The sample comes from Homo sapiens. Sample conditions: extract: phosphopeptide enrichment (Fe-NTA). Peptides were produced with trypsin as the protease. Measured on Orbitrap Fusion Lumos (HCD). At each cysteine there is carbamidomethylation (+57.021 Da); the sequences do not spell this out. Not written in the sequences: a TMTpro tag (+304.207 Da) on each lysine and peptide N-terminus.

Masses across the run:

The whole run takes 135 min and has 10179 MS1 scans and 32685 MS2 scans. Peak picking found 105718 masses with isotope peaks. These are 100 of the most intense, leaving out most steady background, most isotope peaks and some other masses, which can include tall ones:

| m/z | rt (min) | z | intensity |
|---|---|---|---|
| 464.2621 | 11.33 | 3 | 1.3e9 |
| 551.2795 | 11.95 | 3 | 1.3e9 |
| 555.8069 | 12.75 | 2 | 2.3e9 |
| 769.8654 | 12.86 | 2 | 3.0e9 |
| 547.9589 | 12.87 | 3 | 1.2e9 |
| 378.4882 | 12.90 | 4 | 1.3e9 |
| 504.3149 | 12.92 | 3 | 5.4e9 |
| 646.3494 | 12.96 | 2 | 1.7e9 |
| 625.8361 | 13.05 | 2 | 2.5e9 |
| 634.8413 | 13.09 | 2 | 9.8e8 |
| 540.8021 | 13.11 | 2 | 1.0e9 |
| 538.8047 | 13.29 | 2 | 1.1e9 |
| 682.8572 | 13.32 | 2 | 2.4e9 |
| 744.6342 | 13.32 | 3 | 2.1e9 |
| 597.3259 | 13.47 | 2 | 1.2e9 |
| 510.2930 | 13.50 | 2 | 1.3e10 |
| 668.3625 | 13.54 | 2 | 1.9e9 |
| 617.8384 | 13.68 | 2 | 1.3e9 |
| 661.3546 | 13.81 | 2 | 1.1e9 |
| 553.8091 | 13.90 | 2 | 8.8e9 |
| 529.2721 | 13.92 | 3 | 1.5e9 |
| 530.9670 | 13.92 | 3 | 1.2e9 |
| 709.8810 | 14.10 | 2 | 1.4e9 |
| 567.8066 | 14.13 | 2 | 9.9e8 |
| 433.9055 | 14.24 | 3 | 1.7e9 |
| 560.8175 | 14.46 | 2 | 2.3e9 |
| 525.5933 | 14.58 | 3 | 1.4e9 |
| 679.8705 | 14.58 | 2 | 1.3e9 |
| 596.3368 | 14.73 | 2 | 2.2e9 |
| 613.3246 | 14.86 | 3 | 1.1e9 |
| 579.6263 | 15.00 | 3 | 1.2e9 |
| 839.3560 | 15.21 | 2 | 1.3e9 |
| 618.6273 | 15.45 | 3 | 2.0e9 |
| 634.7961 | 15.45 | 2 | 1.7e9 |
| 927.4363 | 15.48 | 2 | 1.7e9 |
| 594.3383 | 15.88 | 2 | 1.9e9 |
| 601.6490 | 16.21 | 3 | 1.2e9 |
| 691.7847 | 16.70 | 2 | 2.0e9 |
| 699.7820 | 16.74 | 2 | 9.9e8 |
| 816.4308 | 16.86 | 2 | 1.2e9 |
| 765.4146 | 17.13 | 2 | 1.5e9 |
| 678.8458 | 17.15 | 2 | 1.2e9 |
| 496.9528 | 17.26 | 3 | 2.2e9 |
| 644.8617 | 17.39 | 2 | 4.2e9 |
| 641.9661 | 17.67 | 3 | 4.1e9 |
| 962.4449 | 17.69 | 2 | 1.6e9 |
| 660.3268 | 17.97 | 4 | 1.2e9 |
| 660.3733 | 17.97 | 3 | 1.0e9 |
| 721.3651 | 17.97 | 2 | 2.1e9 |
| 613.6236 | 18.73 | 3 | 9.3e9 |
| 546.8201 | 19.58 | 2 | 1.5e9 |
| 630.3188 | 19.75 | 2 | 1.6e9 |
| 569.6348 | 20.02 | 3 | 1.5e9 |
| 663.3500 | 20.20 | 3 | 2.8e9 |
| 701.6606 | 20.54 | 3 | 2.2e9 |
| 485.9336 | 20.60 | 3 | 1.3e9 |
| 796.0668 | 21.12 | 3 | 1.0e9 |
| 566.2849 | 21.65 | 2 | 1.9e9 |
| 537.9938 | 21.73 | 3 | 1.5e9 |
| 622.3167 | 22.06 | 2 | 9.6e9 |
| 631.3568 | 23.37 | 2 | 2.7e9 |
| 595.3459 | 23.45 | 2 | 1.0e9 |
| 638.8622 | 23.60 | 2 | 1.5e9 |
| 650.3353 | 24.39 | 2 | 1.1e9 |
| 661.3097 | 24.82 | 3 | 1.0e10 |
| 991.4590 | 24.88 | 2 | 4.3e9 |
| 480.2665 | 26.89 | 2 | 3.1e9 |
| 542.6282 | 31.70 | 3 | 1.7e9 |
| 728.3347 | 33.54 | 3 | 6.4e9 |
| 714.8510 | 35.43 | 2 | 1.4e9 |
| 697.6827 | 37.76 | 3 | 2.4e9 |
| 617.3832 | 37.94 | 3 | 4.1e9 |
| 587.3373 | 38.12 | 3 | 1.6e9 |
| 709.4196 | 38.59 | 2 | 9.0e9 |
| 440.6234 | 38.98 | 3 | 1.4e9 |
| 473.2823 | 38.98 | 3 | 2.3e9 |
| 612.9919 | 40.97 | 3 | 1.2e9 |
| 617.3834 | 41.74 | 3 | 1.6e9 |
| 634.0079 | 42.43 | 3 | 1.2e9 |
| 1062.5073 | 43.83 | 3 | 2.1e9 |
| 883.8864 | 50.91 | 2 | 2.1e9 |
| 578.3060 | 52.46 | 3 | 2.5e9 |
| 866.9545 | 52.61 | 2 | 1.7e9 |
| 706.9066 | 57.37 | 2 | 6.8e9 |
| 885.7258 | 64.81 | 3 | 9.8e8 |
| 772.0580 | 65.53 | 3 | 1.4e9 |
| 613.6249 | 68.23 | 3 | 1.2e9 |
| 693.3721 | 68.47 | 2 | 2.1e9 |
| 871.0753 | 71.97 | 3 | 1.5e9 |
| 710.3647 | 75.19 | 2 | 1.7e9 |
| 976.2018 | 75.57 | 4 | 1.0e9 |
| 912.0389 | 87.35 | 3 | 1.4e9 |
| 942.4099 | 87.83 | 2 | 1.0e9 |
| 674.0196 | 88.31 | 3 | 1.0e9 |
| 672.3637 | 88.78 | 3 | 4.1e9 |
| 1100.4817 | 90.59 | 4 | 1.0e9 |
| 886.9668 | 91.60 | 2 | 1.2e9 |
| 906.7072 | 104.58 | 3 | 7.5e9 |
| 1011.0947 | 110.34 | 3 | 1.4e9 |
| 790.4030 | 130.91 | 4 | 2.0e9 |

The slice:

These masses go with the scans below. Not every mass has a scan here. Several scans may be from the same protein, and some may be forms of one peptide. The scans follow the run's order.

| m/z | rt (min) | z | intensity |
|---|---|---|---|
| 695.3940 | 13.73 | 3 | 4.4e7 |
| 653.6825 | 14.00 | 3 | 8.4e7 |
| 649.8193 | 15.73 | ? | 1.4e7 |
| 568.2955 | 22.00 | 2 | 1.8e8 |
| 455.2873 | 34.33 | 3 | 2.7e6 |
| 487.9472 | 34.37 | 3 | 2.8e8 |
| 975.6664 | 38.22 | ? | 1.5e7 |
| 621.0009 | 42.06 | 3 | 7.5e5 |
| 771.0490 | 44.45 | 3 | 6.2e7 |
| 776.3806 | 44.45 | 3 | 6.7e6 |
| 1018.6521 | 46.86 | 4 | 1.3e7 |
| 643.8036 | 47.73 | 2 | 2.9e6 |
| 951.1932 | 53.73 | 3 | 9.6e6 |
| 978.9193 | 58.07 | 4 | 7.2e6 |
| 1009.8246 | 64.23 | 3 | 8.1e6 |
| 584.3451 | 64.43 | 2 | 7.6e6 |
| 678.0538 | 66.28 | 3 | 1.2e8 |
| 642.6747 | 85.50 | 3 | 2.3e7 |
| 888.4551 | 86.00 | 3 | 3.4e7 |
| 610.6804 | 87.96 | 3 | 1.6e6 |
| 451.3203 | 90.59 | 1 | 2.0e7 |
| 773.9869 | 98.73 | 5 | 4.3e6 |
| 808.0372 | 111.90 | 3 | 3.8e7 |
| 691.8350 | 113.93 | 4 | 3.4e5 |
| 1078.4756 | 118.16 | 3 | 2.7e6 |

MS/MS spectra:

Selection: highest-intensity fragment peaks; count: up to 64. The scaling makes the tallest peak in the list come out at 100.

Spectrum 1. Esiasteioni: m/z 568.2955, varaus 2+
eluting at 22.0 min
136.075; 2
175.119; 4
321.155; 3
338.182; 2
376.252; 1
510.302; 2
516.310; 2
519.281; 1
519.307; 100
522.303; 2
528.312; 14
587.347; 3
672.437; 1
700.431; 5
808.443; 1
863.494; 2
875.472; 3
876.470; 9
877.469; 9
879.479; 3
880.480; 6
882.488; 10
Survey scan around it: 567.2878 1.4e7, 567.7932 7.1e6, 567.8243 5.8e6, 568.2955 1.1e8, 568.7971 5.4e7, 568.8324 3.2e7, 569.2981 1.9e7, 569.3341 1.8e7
Likeliest peptide: AAS(ph)AIYR (prob. 99%)
Protein: a variant or close relative of RNA-binding protein Raly (RALY, Q9UKM9)
Ion assignments: 136.075 (Y immonium); 175.119 (y1); 321.155 (y2-NH3); 338.182 (y2); 376.252 (b1); 516.310 (b3-H3PO4); 519.307 (prec-H3PO4^2); 522.303 (y4); 587.347 (b4-H3PO4); 700.431 (b5-H3PO4); 863.494 (b6-H3PO4)

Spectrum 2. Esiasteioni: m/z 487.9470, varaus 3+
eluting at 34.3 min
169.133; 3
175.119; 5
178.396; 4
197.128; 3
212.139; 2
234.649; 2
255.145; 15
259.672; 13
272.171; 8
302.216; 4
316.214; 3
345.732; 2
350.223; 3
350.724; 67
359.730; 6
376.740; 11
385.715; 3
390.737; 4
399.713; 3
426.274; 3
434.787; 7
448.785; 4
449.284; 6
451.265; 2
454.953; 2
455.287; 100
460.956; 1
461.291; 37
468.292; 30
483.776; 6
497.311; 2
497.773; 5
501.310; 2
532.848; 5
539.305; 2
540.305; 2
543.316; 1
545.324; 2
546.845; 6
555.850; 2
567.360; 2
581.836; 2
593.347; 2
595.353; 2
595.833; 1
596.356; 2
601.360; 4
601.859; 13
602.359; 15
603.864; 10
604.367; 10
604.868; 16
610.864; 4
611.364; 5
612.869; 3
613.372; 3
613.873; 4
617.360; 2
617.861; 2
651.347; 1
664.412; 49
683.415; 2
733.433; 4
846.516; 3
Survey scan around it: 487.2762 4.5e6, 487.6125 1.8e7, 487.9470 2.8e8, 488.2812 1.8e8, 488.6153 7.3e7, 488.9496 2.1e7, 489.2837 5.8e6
Likeliest peptide: GRLS(ph)PVPVPR (prob. 99%)
Protein: RNA-binding protein Raly (RALY, Q9UKM9)
Ion assignments: 169.133 (int PV-CO); 175.119 (y1); 197.128 (int PV); 234.649 (y4^2); 255.145 (y2-NH3); 259.672 (b2^2); 272.171 (y2); 316.214 (b3^2); 350.724 (b4-H3PO4^2); 399.713 (b4^2); 448.785 (b6-H3PO4^2); 451.265 (y4-NH3); 455.287 (prec-H3PO4^3); 468.292 (y4); 497.311 (b7-H3PO4^2); 497.773 (b6^2); 501.310 (b2-NH3); 546.845 (b8-H3PO4^2); 567.360 (y5); 595.833 (b8^2); 664.412 (y6); 733.433 (y7-H3PO4); 846.516 (y8-H3PO4)

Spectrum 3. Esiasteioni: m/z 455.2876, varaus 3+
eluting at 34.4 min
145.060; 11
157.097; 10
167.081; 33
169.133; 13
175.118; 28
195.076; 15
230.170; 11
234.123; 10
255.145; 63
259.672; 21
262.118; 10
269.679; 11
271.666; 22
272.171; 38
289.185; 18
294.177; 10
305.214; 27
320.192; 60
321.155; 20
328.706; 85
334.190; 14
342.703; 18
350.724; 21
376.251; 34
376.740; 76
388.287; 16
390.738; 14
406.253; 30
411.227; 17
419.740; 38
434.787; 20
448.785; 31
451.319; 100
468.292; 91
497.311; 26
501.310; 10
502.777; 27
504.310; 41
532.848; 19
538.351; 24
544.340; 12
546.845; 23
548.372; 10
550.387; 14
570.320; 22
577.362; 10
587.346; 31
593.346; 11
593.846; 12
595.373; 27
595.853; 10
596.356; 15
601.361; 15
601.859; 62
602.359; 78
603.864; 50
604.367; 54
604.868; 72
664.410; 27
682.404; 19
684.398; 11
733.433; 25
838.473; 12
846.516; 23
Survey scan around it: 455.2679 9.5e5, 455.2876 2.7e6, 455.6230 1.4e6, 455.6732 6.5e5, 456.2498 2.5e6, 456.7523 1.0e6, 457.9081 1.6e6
Relative to scan 2, the neutral mass is about 97.98 Da lighter. Recurring here: scan 2's b2^2, y1, y2, y4 and y6. Shifted by that mass, divided by the ion's charge: that scan's b4^2 to 350.724, b6^2 to 448.785, b8^2 to 546.845.
Likeliest peptide: GRLS(-h2o)PVPVPR (prob. 90%)
Protein: RNA-binding protein Raly (RALY, Q9UKM9)
Ion assignments: 175.118 (y1); 255.145 (y2-NH3); 259.672 (b2^2); 272.171 (y2); 305.214 (whole tag); 350.724 (b4^2); 390.738 (b5-NH3^2); 448.785 (b6^2); 468.292 (y4); 497.311 (b7^2); 501.310 (b2-NH3); 546.845 (b8^2); 595.373 (b9^2); 664.410 (y6); 733.433 (y7); 846.516 (y8)

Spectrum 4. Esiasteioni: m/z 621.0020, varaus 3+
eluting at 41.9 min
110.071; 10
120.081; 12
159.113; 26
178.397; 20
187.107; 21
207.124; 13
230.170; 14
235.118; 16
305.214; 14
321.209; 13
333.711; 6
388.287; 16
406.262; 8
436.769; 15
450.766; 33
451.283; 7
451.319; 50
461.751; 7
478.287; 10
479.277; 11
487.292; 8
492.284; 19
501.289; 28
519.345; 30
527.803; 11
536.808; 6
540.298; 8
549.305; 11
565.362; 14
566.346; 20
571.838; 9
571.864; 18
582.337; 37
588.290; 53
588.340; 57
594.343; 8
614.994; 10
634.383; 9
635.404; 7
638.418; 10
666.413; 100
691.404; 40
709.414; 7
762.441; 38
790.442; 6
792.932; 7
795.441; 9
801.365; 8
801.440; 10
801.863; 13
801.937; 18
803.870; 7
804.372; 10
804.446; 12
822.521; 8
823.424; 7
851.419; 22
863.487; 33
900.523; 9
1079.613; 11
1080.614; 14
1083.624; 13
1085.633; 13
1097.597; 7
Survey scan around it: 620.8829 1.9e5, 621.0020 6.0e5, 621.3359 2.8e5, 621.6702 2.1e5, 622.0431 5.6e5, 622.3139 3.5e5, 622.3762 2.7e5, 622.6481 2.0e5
Likeliest peptide: TIFPHTAGS(ph)NK (prob. 98%)
Protein: BAR/IMD domain-containing adapter protein 2-like 1 (BAIAP2L1, Q9UHR4)
Ion assignments: 110.071 (H immonium); 120.081 (F immonium); 207.124 (int PH-CO); 235.118 (int PH); 305.214 (whole tag); 406.262 (b1); 450.766 (b5^2); 451.319 (y1); 492.284 (b6-H2O^2); 501.289 (b6^2); 519.345 (b2); 527.803 (b7-H2O^2); 536.808 (b7^2); 549.305 (y8-H3PO4^2); 565.362 (y2); 588.340 (prec-H3PO4^3); 614.994 (prec-H2O^3); 634.383 (y3-H3PO4); 638.418 (a3); 666.413 (b3); 691.404 (y4-H3PO4); 762.441 (y5-H3PO4); 863.487 (y6-H3PO4); 900.523 (b5); 1097.597 (y8-H3PO4)

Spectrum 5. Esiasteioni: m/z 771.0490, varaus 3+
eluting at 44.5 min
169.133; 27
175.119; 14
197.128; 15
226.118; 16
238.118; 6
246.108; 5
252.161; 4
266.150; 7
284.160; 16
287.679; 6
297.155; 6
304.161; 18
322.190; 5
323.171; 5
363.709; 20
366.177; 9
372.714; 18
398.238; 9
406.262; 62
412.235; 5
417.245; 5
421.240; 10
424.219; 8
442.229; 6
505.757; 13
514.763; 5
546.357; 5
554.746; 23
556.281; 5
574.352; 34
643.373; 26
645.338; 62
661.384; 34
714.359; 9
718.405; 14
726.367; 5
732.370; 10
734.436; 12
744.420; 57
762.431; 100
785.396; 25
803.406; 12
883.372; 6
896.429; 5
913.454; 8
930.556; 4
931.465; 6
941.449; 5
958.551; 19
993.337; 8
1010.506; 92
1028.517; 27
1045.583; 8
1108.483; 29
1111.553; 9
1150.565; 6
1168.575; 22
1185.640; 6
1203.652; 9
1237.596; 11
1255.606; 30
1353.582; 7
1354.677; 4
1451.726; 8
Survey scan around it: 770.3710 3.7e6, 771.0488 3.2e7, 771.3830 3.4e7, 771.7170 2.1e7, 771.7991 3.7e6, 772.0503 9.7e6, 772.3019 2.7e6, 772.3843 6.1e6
Likeliest peptide: TPASTPVSGTPQAS(ph)PMIER (prob. 98%)
Protein: BAR/IMD domain-containing adapter protein 2-like 1 (BAIAP2L1, Q9UHR4)
Ion assignments: 169.133 (int PV-CO); 175.119 (y1); 197.128 (int PV); 226.118 (int PQ); 246.108 (int SGT); 266.150 (int PVS-H2O); 284.160 (int PVS); 297.155 (int PQA); 304.161 (y2); 323.171 (y5^2); 406.262 (b1); 417.245 (y3); 442.229 (int PVSGT); 505.757 (y9-H3PO4^2); 546.357 (a3); 554.746 (y9^2); 556.281 (y10-H3PO4^2); 574.352 (b3); 643.373 (b4-H2O); 645.338 (y5); 661.384 (b4); 714.359 (y6-H3PO4); 726.367 (y14-H3PO4^2); 734.436 (a5); 744.420 (b5-H2O); 762.431 (b5); 785.396 (y7-H3PO4); 883.372 (y7); 913.454 (y8-H3PO4); 930.556 (a7); 958.551 (b7); 1010.506 (y9-H3PO4); 1045.583 (b8); 1108.483 (y9); 1111.553 (y10-H3PO4); 1168.575 (y11-H3PO4); 1185.640 (b10-H2O); 1203.652 (b10); 1255.606 (y12-H3PO4); 1353.582 (y12); 1354.677 (y13-H3PO4); 1451.726 (y14-H3PO4)

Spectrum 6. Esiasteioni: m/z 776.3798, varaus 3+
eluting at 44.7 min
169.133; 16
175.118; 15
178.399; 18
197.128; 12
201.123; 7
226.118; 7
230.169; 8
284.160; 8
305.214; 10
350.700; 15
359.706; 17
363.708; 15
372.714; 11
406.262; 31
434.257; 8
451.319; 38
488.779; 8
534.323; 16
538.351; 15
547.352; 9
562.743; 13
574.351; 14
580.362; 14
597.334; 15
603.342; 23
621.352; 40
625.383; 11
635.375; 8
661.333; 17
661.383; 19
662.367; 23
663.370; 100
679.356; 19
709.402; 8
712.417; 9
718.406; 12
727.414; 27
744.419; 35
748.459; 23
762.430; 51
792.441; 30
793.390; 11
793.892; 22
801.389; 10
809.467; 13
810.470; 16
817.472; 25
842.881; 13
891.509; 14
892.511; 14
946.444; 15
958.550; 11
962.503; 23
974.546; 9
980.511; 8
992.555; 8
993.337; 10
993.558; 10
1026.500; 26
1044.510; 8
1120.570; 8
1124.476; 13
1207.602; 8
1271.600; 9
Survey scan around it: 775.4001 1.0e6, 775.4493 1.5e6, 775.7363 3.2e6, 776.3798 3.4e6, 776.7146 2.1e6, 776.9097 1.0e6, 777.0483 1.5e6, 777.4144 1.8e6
Against scan 5, this peptide measures about 15.99 Da heavier. Shared peaks include that scan's b1, b3, b4, b5, b7 and y1. Moved by the same mass, divided by the ion's charge: that scan's y5 to 661.333, y9 to 1124.476, y9^2 to 562.743.
Likeliest peptide: TPASTPVSGTPQAS(ph)PM(ox)IER (prob. 99%)
Protein: BAR/IMD domain-containing adapter protein 2-like 1 (BAIAP2L1, Q9UHR4)
Ion assignments: 175.118 (y1); 284.160 (int PVS); 305.214 (whole tag); 406.262 (b1); 562.743 (y9^2); 574.351 (b3); 597.334 (y5-CH4SO); 661.333 (y5); 661.383 (b4); 744.419 (b5-H2O); 762.430 (b5); 801.389 (y7-H3PO4); 958.550 (b7); 1026.500 (y9-H3PO4); 1124.476 (y9); 1271.600 (y12-H3PO4)

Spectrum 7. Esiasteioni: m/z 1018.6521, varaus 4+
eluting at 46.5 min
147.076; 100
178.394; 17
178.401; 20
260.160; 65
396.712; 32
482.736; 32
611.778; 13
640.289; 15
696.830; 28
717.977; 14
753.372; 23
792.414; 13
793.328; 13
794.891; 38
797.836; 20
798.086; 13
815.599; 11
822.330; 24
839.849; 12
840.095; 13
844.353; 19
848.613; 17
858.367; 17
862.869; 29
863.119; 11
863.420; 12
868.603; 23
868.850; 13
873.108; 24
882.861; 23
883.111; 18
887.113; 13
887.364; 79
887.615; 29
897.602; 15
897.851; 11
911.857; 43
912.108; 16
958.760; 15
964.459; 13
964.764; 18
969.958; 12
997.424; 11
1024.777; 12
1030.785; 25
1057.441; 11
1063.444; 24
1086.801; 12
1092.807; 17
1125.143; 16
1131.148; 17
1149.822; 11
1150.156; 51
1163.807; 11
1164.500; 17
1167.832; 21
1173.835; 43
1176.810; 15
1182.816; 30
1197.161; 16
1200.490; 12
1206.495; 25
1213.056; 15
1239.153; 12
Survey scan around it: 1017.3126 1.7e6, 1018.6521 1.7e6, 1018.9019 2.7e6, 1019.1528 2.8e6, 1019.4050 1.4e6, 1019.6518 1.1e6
Likeliest peptide: not identified

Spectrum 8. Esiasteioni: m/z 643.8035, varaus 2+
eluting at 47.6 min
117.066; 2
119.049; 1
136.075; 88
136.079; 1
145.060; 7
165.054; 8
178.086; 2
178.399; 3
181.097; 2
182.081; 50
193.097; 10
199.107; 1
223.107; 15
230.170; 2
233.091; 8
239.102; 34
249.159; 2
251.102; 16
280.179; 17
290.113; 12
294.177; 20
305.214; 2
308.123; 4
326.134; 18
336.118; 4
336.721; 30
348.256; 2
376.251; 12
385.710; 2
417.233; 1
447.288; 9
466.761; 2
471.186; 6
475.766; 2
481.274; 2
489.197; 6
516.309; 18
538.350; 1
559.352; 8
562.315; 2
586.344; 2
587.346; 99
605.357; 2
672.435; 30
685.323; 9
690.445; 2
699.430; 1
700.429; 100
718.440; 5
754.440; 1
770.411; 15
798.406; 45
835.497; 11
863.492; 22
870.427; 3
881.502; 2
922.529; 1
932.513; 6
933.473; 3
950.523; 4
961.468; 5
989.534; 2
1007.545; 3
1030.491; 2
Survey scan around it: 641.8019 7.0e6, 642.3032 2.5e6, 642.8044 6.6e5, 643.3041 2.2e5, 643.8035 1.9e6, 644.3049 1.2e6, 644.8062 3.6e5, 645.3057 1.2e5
Likeliest peptide: AAS(ph)AIYSGY (prob. 99%)
Protein: RNA-binding protein Raly (RALY, Q9UKM9)
Ion assignments: 117.066 (int SG-CO); 136.075 (Y immonium); 145.060 (int SG); 182.081 (y1); 223.107 (int YS-CO); 233.091 (int YS-H2O); 239.102 (y2); 251.102 (int YS); 305.214 (whole tag); 308.123 (y3-H2O); 326.134 (y3); 348.256 (a1); 376.251 (b1); 447.288 (b2); 471.186 (y4-H2O); 489.197 (y4); 516.309 (b3-H3PO4); 587.346 (b4-H3PO4); 685.323 (b4); 700.429 (b5-H3PO4); 770.411 (a5); 798.406 (b5); 863.492 (b6-H3PO4); 933.473 (a6); 950.523 (b7-H3PO4); 961.468 (b6); 1007.545 (b8-H3PO4); 1030.491 (b7-H2O)

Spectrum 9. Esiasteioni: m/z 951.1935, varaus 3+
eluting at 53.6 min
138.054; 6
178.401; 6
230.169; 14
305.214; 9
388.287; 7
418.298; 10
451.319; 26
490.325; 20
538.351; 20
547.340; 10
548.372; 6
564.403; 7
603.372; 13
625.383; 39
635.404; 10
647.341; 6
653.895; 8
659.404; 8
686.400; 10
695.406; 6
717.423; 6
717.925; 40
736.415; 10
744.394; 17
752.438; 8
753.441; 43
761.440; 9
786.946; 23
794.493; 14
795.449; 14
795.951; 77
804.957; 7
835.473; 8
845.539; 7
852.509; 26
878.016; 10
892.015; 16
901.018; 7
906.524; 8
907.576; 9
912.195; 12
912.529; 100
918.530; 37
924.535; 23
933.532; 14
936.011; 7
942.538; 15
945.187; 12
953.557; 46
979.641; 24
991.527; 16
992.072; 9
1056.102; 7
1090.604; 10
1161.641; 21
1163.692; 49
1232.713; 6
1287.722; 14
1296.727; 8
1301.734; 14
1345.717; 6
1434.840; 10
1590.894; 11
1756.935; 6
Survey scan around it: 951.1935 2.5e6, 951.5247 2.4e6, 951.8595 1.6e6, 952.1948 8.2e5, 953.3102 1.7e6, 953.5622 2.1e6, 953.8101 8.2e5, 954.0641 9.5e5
Likeliest peptide: LEKPETQSS(ph)PITVQSSK (prob. 95%)
Protein: Integrator complex subunit 12 (INTS12, Q96CB8)
Ion assignments: 305.214 (whole tag); 418.298 (b1); 451.319 (y1); 490.325 (b3^2); 538.351 (y2); 547.340 (b2); 603.372 (b5^2); 625.383 (y3); 653.895 (b6^2); 659.404 (int EKP); 717.925 (b7^2); 736.415 (y4-NH3); 752.438 (b8-H2O^2); 753.441 (y4); 761.440 (b8^2); 795.951 (b9-H3PO4^2); 852.509 (y5); 901.018 (b11-H3PO4^2); 918.530 (prec-H3PO4^3); 945.187 (prec-H2O^3); 953.557 (y6); 979.641 (b3); 991.527 (b12-H2O^2); 1163.692 (y8); 1232.713 (y9-H3PO4); 1434.840 (b7); 1590.894 (b9-H3PO4)

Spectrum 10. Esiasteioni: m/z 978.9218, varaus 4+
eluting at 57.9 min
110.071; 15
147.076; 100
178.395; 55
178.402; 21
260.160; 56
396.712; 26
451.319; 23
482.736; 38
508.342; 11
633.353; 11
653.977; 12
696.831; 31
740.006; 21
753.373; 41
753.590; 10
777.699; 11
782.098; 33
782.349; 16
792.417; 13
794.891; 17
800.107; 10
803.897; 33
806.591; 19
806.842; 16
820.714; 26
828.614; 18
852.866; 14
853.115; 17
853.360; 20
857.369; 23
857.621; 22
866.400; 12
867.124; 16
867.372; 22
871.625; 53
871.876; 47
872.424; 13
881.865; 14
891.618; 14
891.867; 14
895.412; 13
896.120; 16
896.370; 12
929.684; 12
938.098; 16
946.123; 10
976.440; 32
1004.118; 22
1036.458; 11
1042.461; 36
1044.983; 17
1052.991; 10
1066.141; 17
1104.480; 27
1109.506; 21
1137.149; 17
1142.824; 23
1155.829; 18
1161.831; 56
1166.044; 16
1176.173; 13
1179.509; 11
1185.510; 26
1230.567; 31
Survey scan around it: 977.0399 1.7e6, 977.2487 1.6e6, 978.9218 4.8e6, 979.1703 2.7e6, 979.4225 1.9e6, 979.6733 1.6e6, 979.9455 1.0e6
Likeliest peptide: TRDDGDEEGLLTHSEEELEHS(ph)QDTDADDGALQ via the M+1 peak (prob. 60%); TRDDGDEEGLLTHSEEELEHSQDT(ph)DADDGALQ via the M+1 peak (prob. 30%)
Protein: RNA-binding protein Raly (RALY, Q9UKM9)
Ion assignments for the leading candidate: 110.071 (H immonium); 147.076 (y1); 260.160 (y2); 396.712 (b4^2); 482.736 (b6^2); 653.977 (b15^3); 696.831 (b10^2); 740.006 (b17^3); 753.373 (b11^2); 777.699 (b18^3); 792.417 (b4); 794.891 (b12-H2O^2); 803.897 (b12^2); 820.714 (b19^3); 866.400 (b20^3); 872.424 (b13^2); 1044.983 (b16^2); 1109.506 (b17^2); 1137.149 (b27^3); 1166.044 (b18^2); 1230.567 (b19^2)

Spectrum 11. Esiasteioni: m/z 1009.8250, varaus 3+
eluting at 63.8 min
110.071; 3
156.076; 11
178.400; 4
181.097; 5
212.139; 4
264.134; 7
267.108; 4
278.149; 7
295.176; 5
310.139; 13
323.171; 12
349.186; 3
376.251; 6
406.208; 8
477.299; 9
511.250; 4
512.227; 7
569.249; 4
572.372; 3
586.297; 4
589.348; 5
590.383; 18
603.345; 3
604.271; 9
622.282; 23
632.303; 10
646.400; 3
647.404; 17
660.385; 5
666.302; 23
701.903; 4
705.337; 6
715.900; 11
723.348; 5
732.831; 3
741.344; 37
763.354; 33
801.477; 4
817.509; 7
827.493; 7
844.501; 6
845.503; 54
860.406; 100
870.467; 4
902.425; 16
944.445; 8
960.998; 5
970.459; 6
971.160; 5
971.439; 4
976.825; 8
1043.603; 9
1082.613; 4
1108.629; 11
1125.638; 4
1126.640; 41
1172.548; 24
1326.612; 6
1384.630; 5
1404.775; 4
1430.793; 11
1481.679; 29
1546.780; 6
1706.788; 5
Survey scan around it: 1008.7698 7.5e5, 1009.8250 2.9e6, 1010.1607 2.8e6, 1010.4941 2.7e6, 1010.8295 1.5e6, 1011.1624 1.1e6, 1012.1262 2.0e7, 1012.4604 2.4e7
Likeliest peptide: ATLGPTPTT(ph)PPQPPDPSQPPPGPMQH (prob. 98%)
Protein: E3 ubiquitin-protein ligase PPP1R11 (PPP1R11, O60927)
Ion assignments: 110.071 (H immonium); 156.076 (y1); 267.108 (y2-NH3); 310.139 (int PPD); 323.171 (int PPQ); 349.186 (int PPPG); 376.251 (b1); 477.299 (b2); 512.227 (y4); 569.249 (y5); 572.372 (b3-H2O); 590.383 (b3); 622.282 (int PPDPSQ); 632.303 (int PPQPPD); 647.404 (b4); 666.302 (y6); 732.831 (y14-NH3^2); 741.344 (y14^2); 763.354 (y7); 817.509 (a6); 827.493 (b6-H2O); 845.503 (b6); 860.406 (y8); 902.425 (y17^2); 971.439 (y9-NH3); 1043.603 (b8); 1126.640 (b9-H3PO4); 1172.548 (y11); 1326.612 (y25^2); 1384.630 (y13); 1481.679 (y14); 1546.780 (b12); 1706.788 (y16)

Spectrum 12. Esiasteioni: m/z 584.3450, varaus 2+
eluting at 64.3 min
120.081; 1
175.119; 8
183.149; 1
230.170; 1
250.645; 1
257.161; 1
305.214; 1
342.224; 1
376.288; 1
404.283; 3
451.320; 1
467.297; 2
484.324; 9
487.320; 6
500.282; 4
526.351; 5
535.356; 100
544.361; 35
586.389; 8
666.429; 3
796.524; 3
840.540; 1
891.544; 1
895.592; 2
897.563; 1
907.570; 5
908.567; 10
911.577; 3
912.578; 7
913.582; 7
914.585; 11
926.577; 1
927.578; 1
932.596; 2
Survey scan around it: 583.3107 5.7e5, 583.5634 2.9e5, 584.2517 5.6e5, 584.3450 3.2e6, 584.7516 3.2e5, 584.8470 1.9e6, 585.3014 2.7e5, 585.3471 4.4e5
Likeliest peptide: VT(ph)VPLVR (prob. 99%)
Protein: RNA-binding protein Raly (RALY, Q9UKM9)
Ion assignments: 175.119 (y1); 257.161 (y2-NH3); 305.214 (whole tag); 376.288 (a1); 404.283 (b1); 467.297 (y4-NH3); 484.324 (y4); 487.320 (b2-H3PO4); 535.356 (prec-H3PO4^2); 586.389 (b3-H3PO4); 666.429 (y6-H3PO4); 796.524 (b5-H3PO4); 895.592 (b6-H3PO4)

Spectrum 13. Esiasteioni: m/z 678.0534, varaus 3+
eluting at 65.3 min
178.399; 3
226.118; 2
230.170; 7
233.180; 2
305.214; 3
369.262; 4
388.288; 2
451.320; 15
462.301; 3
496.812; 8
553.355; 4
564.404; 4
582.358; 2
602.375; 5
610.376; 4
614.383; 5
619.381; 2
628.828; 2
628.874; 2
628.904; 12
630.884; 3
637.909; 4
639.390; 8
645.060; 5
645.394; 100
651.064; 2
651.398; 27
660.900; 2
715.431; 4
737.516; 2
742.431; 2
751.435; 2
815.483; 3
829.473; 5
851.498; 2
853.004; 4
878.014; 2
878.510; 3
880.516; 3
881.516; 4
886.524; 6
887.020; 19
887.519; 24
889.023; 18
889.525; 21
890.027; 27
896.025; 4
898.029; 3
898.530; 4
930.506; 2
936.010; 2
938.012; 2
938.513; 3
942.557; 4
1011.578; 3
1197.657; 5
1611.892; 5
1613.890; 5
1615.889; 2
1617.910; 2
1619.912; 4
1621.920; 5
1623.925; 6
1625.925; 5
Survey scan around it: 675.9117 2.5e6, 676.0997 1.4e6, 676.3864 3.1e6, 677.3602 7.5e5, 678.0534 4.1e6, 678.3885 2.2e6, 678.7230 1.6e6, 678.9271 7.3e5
Likeliest peptide: KWS(ph)LNTYK (prob. 99%)
Protein: Arfaptin-1 (ARFIP1, P53367)
Ion assignments: 305.214 (whole tag); 369.262 (b1^2); 451.320 (y1); 462.301 (b2^2); 496.812 (b3-H3PO4^2); 553.355 (b4-H3PO4^2); 610.376 (b5-H3PO4^2); 614.383 (y2); 645.394 (prec-H3PO4^3); 660.900 (b6-H3PO4^2); 715.431 (y3); 737.516 (b1); 742.431 (b7-H3PO4^2); 829.473 (y4); 942.557 (y5); 1011.578 (y6-H3PO4); 1197.657 (y7-H3PO4)

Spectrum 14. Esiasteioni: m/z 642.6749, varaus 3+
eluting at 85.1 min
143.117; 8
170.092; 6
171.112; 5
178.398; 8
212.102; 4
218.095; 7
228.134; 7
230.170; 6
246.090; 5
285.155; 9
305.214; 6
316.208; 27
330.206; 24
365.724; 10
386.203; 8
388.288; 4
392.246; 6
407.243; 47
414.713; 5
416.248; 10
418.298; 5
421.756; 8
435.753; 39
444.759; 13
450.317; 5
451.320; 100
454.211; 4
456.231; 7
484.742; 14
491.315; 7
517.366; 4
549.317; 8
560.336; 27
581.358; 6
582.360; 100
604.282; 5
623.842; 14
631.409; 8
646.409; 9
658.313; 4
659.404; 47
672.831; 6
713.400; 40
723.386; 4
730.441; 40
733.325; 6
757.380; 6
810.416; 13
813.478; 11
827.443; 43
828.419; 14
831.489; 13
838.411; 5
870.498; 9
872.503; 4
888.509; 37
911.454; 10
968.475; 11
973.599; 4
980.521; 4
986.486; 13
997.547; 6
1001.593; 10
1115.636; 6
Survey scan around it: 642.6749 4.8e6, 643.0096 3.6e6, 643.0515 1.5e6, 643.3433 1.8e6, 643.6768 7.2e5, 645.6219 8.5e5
Likeliest peptide: SVS(ph)VATGLNMMK (prob. 99%)
Protein: BAR/IMD domain-containing adapter protein 2-like 1 (BAIAP2L1, Q9UHR4)
Ion assignments: 143.117 (int VA-CO); 171.112 (int VA); 218.095 (int NM-CO); 228.134 (int LN); 246.090 (int NM); 285.155 (int GLN); 305.214 (whole tag); 386.203 (int TGLN); 392.246 (b1); 451.320 (y1); 491.315 (b2); 560.336 (b3-H3PO4); 582.360 (y2); 658.313 (b3); 659.404 (b4-H3PO4); 713.400 (y3); 730.441 (b5-H3PO4); 757.380 (b4); 827.443 (y4); 828.419 (b5); 831.489 (b6-H3PO4); 888.509 (b7-H3PO4); 911.454 (b6-H2O); 968.475 (b7-H2O); 980.521 (y6-NH3); 986.486 (b7); 997.547 (y6); 1001.593 (b8-H3PO4); 1115.636 (b9-H3PO4)

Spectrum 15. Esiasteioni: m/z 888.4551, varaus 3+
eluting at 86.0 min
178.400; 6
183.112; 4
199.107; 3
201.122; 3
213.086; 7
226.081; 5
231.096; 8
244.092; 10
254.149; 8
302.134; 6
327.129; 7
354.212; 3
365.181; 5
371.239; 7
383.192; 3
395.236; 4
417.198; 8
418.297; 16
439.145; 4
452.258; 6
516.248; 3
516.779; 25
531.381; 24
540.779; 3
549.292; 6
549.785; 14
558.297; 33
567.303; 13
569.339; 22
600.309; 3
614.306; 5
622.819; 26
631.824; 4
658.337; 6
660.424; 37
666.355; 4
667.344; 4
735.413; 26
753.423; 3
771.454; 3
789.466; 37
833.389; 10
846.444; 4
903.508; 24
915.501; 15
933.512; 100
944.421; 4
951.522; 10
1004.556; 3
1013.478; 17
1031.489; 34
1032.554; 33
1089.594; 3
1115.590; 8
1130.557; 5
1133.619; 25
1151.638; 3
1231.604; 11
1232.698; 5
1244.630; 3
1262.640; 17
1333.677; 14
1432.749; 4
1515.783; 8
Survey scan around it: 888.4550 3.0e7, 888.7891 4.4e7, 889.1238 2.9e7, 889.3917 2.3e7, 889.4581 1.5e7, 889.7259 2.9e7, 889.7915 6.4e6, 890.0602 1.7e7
Likeliest peptide: LLEENETEAVTVPTPS(ph)PTPVR (prob. 98%)
Protein: BAR/IMD domain-containing adapter protein 2-like 1 (BAIAP2L1, Q9UHR4)
Ion assignments: 183.112 (int VT-H2O); 199.107 (int PT); 201.122 (int VT); 213.086 (int ET-H2O); 226.081 (int EN-H2O); 231.096 (int ET); 244.092 (int EN); 302.134 (int TEA); 354.212 (y3-NH3); 371.239 (y3); 417.198 (y7^2); 418.297 (b1); 516.248 (y9^2); 531.381 (b2); 569.339 (y5); 660.424 (b3); 735.413 (y7-H3PO4); 771.454 (b4-H2O); 789.466 (b4); 833.389 (y7); 903.508 (b5); 933.512 (y9-H3PO4); 1004.556 (a6); 1013.478 (y9-H2O); 1031.489 (y9); 1032.554 (b6); 1115.590 (b7-H2O); 1130.557 (y10); 1231.604 (y11); 1232.698 (y12-H3PO4); 1244.630 (b8-H2O); 1262.640 (b8); 1333.677 (b9); 1432.749 (b10); 1515.783 (b11-H2O)

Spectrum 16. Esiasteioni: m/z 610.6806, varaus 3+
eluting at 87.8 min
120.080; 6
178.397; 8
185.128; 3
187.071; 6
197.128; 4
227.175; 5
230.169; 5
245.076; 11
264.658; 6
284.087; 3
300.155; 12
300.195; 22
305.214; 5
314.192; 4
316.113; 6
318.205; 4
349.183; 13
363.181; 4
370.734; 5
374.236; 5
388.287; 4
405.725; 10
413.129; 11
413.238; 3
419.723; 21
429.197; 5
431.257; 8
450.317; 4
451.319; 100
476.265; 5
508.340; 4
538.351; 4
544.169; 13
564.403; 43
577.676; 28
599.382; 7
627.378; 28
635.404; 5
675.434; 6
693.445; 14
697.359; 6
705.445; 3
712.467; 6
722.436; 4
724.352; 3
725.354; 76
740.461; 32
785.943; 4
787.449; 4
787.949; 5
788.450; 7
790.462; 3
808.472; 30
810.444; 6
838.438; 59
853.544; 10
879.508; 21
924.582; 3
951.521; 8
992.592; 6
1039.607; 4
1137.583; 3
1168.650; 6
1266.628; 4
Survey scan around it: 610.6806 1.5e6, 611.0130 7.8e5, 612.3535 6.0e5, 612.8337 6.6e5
Likeliest peptide: S(ph)GPVILADEIK (prob. 99%)
Protein: Arfaptin-1 (ARFIP1, P53367)
Ion assignments: 185.128 (int LA); 187.071 (int AD); 197.128 (int PV); 227.175 (int IL); 245.076 (int DE); 300.155 (int LAD); 305.214 (whole tag); 316.113 (int ADE); 413.238 (int ILAD); 429.197 (int LADE); 431.257 (b2-H3PO4); 451.319 (y1); 564.403 (y2); 627.378 (b4-H3PO4); 675.434 (y3-H2O); 693.445 (y3); 697.359 (a4); 725.354 (b4); 740.461 (b5-H3PO4); 790.462 (y4-H2O); 808.472 (y4); 810.444 (a5); 838.438 (b5); 853.544 (b6-H3PO4); 879.508 (y5); 924.582 (b7-H3PO4); 951.521 (b6); 992.592 (y6); 1039.607 (b8-H3PO4); 1137.583 (b8); 1168.650 (b9-H3PO4); 1266.628 (b9)

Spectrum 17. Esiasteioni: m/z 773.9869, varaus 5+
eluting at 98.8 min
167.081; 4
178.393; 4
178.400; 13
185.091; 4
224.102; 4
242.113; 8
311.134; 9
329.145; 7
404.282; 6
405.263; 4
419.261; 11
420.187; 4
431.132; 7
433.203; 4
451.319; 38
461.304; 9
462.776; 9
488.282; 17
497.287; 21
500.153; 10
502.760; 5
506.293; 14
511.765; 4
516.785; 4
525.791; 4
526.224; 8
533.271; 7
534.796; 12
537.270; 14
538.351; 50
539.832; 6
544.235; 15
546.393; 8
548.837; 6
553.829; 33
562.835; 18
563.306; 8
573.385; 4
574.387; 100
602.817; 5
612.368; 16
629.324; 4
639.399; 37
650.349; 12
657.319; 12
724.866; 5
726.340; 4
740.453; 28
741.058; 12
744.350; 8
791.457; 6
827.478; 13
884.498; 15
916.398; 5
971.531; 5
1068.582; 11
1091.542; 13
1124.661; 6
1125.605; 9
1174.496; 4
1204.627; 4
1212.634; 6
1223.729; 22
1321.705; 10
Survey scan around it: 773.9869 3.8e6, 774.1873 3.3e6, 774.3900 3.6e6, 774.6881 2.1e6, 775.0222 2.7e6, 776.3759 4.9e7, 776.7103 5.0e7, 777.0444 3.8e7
Likeliest peptide: VGLPS(ph)PSSLVPGSSSQLSGN(deam)GNSGTSGPSGSTTSK via the M+1 peak (prob. 70%); VGLPS(ph)PSSLVPGSSSQLSGNGN(deam)SGTSGPSGSTTSK via the M+1 peak (prob. 15%)
Protein: Integrator complex subunit 12 (INTS12, Q96CB8)
Ion assignments for the leading candidate: 167.081 (int PS-H2O); 185.091 (int PS); 224.102 (int PGS-H2O); 242.113 (int PGS); 329.145 (int PGSS); 404.282 (b1); 451.319 (y1); 461.304 (b2); 525.791 (y8-H2O^2); 534.796 (y8^2); 538.351 (y2); 544.235 (int PGSSSQ); 546.393 (a3); 563.306 (y9^2); 574.387 (b3); 639.399 (y3); 740.453 (y4); 827.478 (y5); 884.498 (y6); 971.531 (y7); 1068.582 (y8); 1091.542 (b8-H2O); 1124.661 (b9-H3PO4); 1125.605 (y9); 1204.627 (b9-H2O); 1212.634 (y10); 1223.729 (b10-H3PO4); 1321.705 (b10)

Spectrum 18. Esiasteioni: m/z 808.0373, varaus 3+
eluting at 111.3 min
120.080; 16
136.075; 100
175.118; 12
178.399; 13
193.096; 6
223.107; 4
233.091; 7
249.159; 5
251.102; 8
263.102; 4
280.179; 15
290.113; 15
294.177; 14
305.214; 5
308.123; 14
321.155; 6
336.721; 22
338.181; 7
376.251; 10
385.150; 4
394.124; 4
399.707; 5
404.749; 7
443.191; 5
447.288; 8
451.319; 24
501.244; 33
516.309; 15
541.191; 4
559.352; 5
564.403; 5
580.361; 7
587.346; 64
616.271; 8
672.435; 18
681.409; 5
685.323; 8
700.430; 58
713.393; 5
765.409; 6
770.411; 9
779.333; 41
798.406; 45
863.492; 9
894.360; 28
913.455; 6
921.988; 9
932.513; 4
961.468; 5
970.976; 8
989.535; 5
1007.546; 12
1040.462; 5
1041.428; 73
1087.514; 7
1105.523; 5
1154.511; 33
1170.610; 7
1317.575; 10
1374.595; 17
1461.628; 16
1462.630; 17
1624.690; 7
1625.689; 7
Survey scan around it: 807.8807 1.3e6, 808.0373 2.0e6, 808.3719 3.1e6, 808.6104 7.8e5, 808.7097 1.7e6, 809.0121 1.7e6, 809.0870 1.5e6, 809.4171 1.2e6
Compared with scan 8, the neutral mass is about 1135.50 Da heavier. The peaks in common include that scan's b1, b2, b4, b5 and b6. Moved by the same mass: that scan's y1 to 1317.575 (y9 here), y2 to 1374.595 (y10 here), y3 to 1461.628 (y11 here), y4 to 1624.690 (y12 here).
Likeliest peptide: AAS(ph)AIYSGYIFDYDYYR (prob. 99%)
Protein: RNA-binding protein Raly (RALY, Q9UKM9)
Ion assignments: 120.080 (F immonium); 136.075 (Y immonium); 175.118 (y1); 223.107 (int YS-CO); 233.091 (int YS-H2O); 251.102 (int YS); 263.102 (int FD); 290.113 (int YSG-H2O); 305.214 (whole tag); 308.123 (int YSG); 321.155 (y2-NH3); 338.181 (y2); 376.251 (b1); 394.124 (int DYD); 447.288 (b2); 501.244 (y3); 516.309 (b3-H3PO4); 541.191 (int FDYD); 587.346 (b4-H3PO4); 616.271 (y4); 685.323 (b4); 700.430 (b5-H3PO4); 770.411 (a5); 779.333 (y5); 798.406 (b5); 863.492 (b6-H3PO4); 894.360 (y6); 961.468 (b6); 1007.546 (b8-H3PO4); 1041.428 (y7); 1087.514 (b8-H2O); 1105.523 (b8); 1154.511 (y8); 1170.610 (b9-H3PO4); 1317.575 (y9); 1374.595 (y10); 1461.628 (y11); 1462.630 (y11 isotope); 1624.690 (y12); 1625.689 (y12 isotope)

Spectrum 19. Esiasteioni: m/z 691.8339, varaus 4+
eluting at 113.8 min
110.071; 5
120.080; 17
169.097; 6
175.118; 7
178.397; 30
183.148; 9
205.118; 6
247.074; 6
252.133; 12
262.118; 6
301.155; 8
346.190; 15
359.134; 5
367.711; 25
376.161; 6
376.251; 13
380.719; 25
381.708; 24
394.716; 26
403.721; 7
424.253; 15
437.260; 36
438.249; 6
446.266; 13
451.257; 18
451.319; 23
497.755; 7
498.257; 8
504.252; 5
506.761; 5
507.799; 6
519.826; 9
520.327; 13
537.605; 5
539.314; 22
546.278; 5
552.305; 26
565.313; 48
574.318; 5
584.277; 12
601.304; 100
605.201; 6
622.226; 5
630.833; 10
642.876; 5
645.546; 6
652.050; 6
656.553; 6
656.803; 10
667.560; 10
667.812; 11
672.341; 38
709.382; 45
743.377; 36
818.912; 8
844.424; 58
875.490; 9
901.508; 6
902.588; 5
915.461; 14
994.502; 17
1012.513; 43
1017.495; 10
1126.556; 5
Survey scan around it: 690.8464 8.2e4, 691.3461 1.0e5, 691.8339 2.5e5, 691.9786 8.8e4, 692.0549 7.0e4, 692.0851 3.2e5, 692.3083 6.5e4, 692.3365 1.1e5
Likeliest peptide: AYTS(ph)PLIDMFNNPATAAPNSQR via the M+1 peak (prob. 70%); AYT(ph)SPLIDMFNNPATAAPNSQR via the M+1 peak (prob. 25%)
Protein: BAR/IMD domain-containing adapter protein 2-like 1 (BAIAP2L1, Q9UHR4)
Ion assignments for the leading candidate: 120.080 (F immonium); 169.097 (int PA); 175.118 (y1); 247.074 (int DM); 262.118 (int FN); 301.155 (y5^2); 376.161 (int FNN); 376.251 (b1); 497.755 (y10-H2O^2); 498.257 (y10-H2O^2 isotope); 504.252 (y4); 506.761 (y10^2); 539.314 (b2); 584.277 (y5-NH3); 601.304 (y5); 672.341 (y6); 709.382 (b4-H3PO4); 743.377 (y7); 844.424 (y8); 915.461 (y9); 994.502 (y10-H2O); 1012.513 (y10); 1017.495 (b6); 1126.556 (y11)

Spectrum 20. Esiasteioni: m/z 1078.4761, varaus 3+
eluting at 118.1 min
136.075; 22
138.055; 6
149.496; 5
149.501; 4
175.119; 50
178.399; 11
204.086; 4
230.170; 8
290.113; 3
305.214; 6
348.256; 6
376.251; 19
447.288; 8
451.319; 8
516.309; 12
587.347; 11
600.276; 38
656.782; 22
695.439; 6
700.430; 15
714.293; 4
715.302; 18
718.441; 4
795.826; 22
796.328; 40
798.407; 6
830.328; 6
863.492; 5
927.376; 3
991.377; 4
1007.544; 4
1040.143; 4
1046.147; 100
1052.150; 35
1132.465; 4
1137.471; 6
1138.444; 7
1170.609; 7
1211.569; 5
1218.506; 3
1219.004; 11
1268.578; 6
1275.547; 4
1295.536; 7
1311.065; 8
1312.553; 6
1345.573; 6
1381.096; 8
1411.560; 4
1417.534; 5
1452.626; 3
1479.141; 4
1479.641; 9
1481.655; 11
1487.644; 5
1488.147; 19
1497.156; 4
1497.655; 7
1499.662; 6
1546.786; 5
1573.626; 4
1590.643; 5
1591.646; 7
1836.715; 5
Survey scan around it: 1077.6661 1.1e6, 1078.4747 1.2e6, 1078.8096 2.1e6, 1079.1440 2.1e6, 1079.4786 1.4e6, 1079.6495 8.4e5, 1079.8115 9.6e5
Against scan 18, the neutral mass is about 811.32 Da heavier. Shared peaks include that scan's b1, b2, b5 and y1. Shifted by that mass: scan 18's y3 to 1312.553 (y9 here), y5 to 1590.643 (y11 here).
Likeliest peptide: AAS(ph)AIYSGYIFDYDYYRDDFYDR (prob. 99%)
Protein: RNA-binding protein Raly (RALY, Q9UKM9)
Ion assignments: 136.075 (Y immonium); 175.119 (y1); 305.214 (whole tag); 348.256 (a1); 376.251 (b1); 447.288 (b2); 516.309 (b3-H3PO4); 587.347 (b4-H3PO4); 600.276 (y4); 656.782 (y9^2); 700.430 (b5-H3PO4); 714.293 (y10^2); 715.302 (y5); 795.826 (y11^2); 796.328 (y11^2 isotope); 798.407 (b5); 830.328 (y6); 863.492 (b6-H3PO4); 1007.544 (b8-H3PO4); 1132.465 (y8-NH3); 1170.609 (b9-H3PO4); 1218.506 (y18^2); 1268.578 (b9); 1295.536 (y9-NH3); 1312.553 (y9); 1573.626 (y11-NH3); 1590.643 (y11); 1591.646 (y11 isotope)

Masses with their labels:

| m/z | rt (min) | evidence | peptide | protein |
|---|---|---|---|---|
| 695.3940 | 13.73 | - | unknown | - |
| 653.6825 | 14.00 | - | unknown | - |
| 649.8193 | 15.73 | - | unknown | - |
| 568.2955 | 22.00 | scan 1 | AAS(ph)AIYR | a variant or close relative of RALY |
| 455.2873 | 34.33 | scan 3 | GRLS(-h2o)PVPVPR | RALY |
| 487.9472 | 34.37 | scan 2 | GRLS(ph)PVPVPR | RALY |
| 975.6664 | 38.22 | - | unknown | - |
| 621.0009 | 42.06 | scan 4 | TIFPHTAGS(ph)NK | BAIAP2L1 |
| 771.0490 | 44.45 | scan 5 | TPASTPVSGTPQAS(ph)PMIER | BAIAP2L1 |
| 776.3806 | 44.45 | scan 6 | TPASTPVSGTPQAS(ph)PM(ox)IER | BAIAP2L1 |
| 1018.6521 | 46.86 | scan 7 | unknown | - |
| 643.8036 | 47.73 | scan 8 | AAS(ph)AIYSGY | RALY |
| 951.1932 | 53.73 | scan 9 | LEKPETQSS(ph)PITVQSSK | INTS12 |
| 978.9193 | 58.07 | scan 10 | TRDDGDEEGLLTHSEEELEHS(ph)QDTDADDGALQ via the M+1 peak (site uncertain) | RALY |
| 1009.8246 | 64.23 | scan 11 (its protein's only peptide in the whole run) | ATLGPTPTT(ph)PPQPPDPSQPPPGPMQH | PPP1R11 (rests on one peptide) |
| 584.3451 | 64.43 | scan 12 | VT(ph)VPLVR | RALY |
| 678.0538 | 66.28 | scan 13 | KWS(ph)LNTYK | ARFIP1 |
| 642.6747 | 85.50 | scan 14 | SVS(ph)VATGLNMMK | BAIAP2L1 |
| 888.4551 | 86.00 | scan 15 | LLEENETEAVTVPTPS(ph)PTPVR | BAIAP2L1 |
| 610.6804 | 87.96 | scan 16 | S(ph)GPVILADEIK | ARFIP1 |
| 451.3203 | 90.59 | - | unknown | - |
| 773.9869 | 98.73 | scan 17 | VGLPS(ph)PSSLVPGSSSQLSGN(deam)GNSGTSGPSGSTTSK via the M+1 peak (uncertain) | INTS12 |
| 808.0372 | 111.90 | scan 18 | AAS(ph)AIYSGYIFDYDYYR | RALY |
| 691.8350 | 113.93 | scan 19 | AYTS(ph)PLIDMFNNPATAAPNSQR via the M+1 peak (site uncertain) | BAIAP2L1 |
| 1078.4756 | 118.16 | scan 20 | AAS(ph)AIYSGYIFDYDYYRDDFYDR | RALY |

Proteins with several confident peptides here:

- Scans 1, 2, 3, 8, 10, 12, 18 and 20: 7 peptides of RNA-binding protein Raly (RALY, Q9UKM9) or of its close relatives.
- Scans 4, 5, 6, 14, 15 and 19: 5 peptides of BAR/IMD domain-containing adapter protein 2-like 1 (BAIAP2L1, Q9UHR4). These scans cover residues 248-266, 292-313, 329-340, 346-356 and 399-419 of its 511 residues.
- Scans 9 and 17: 2 peptides of Integrator complex subunit 12 (INTS12, Q96CB8). These scans cover residues 120-136 and 385-419 of its 462 residues.
- Scans 13 and 16: 2 peptides of Arfaptin-1 (ARFIP1, P53367). These scans cover residues 108-118 and 130-137 of its 373 residues.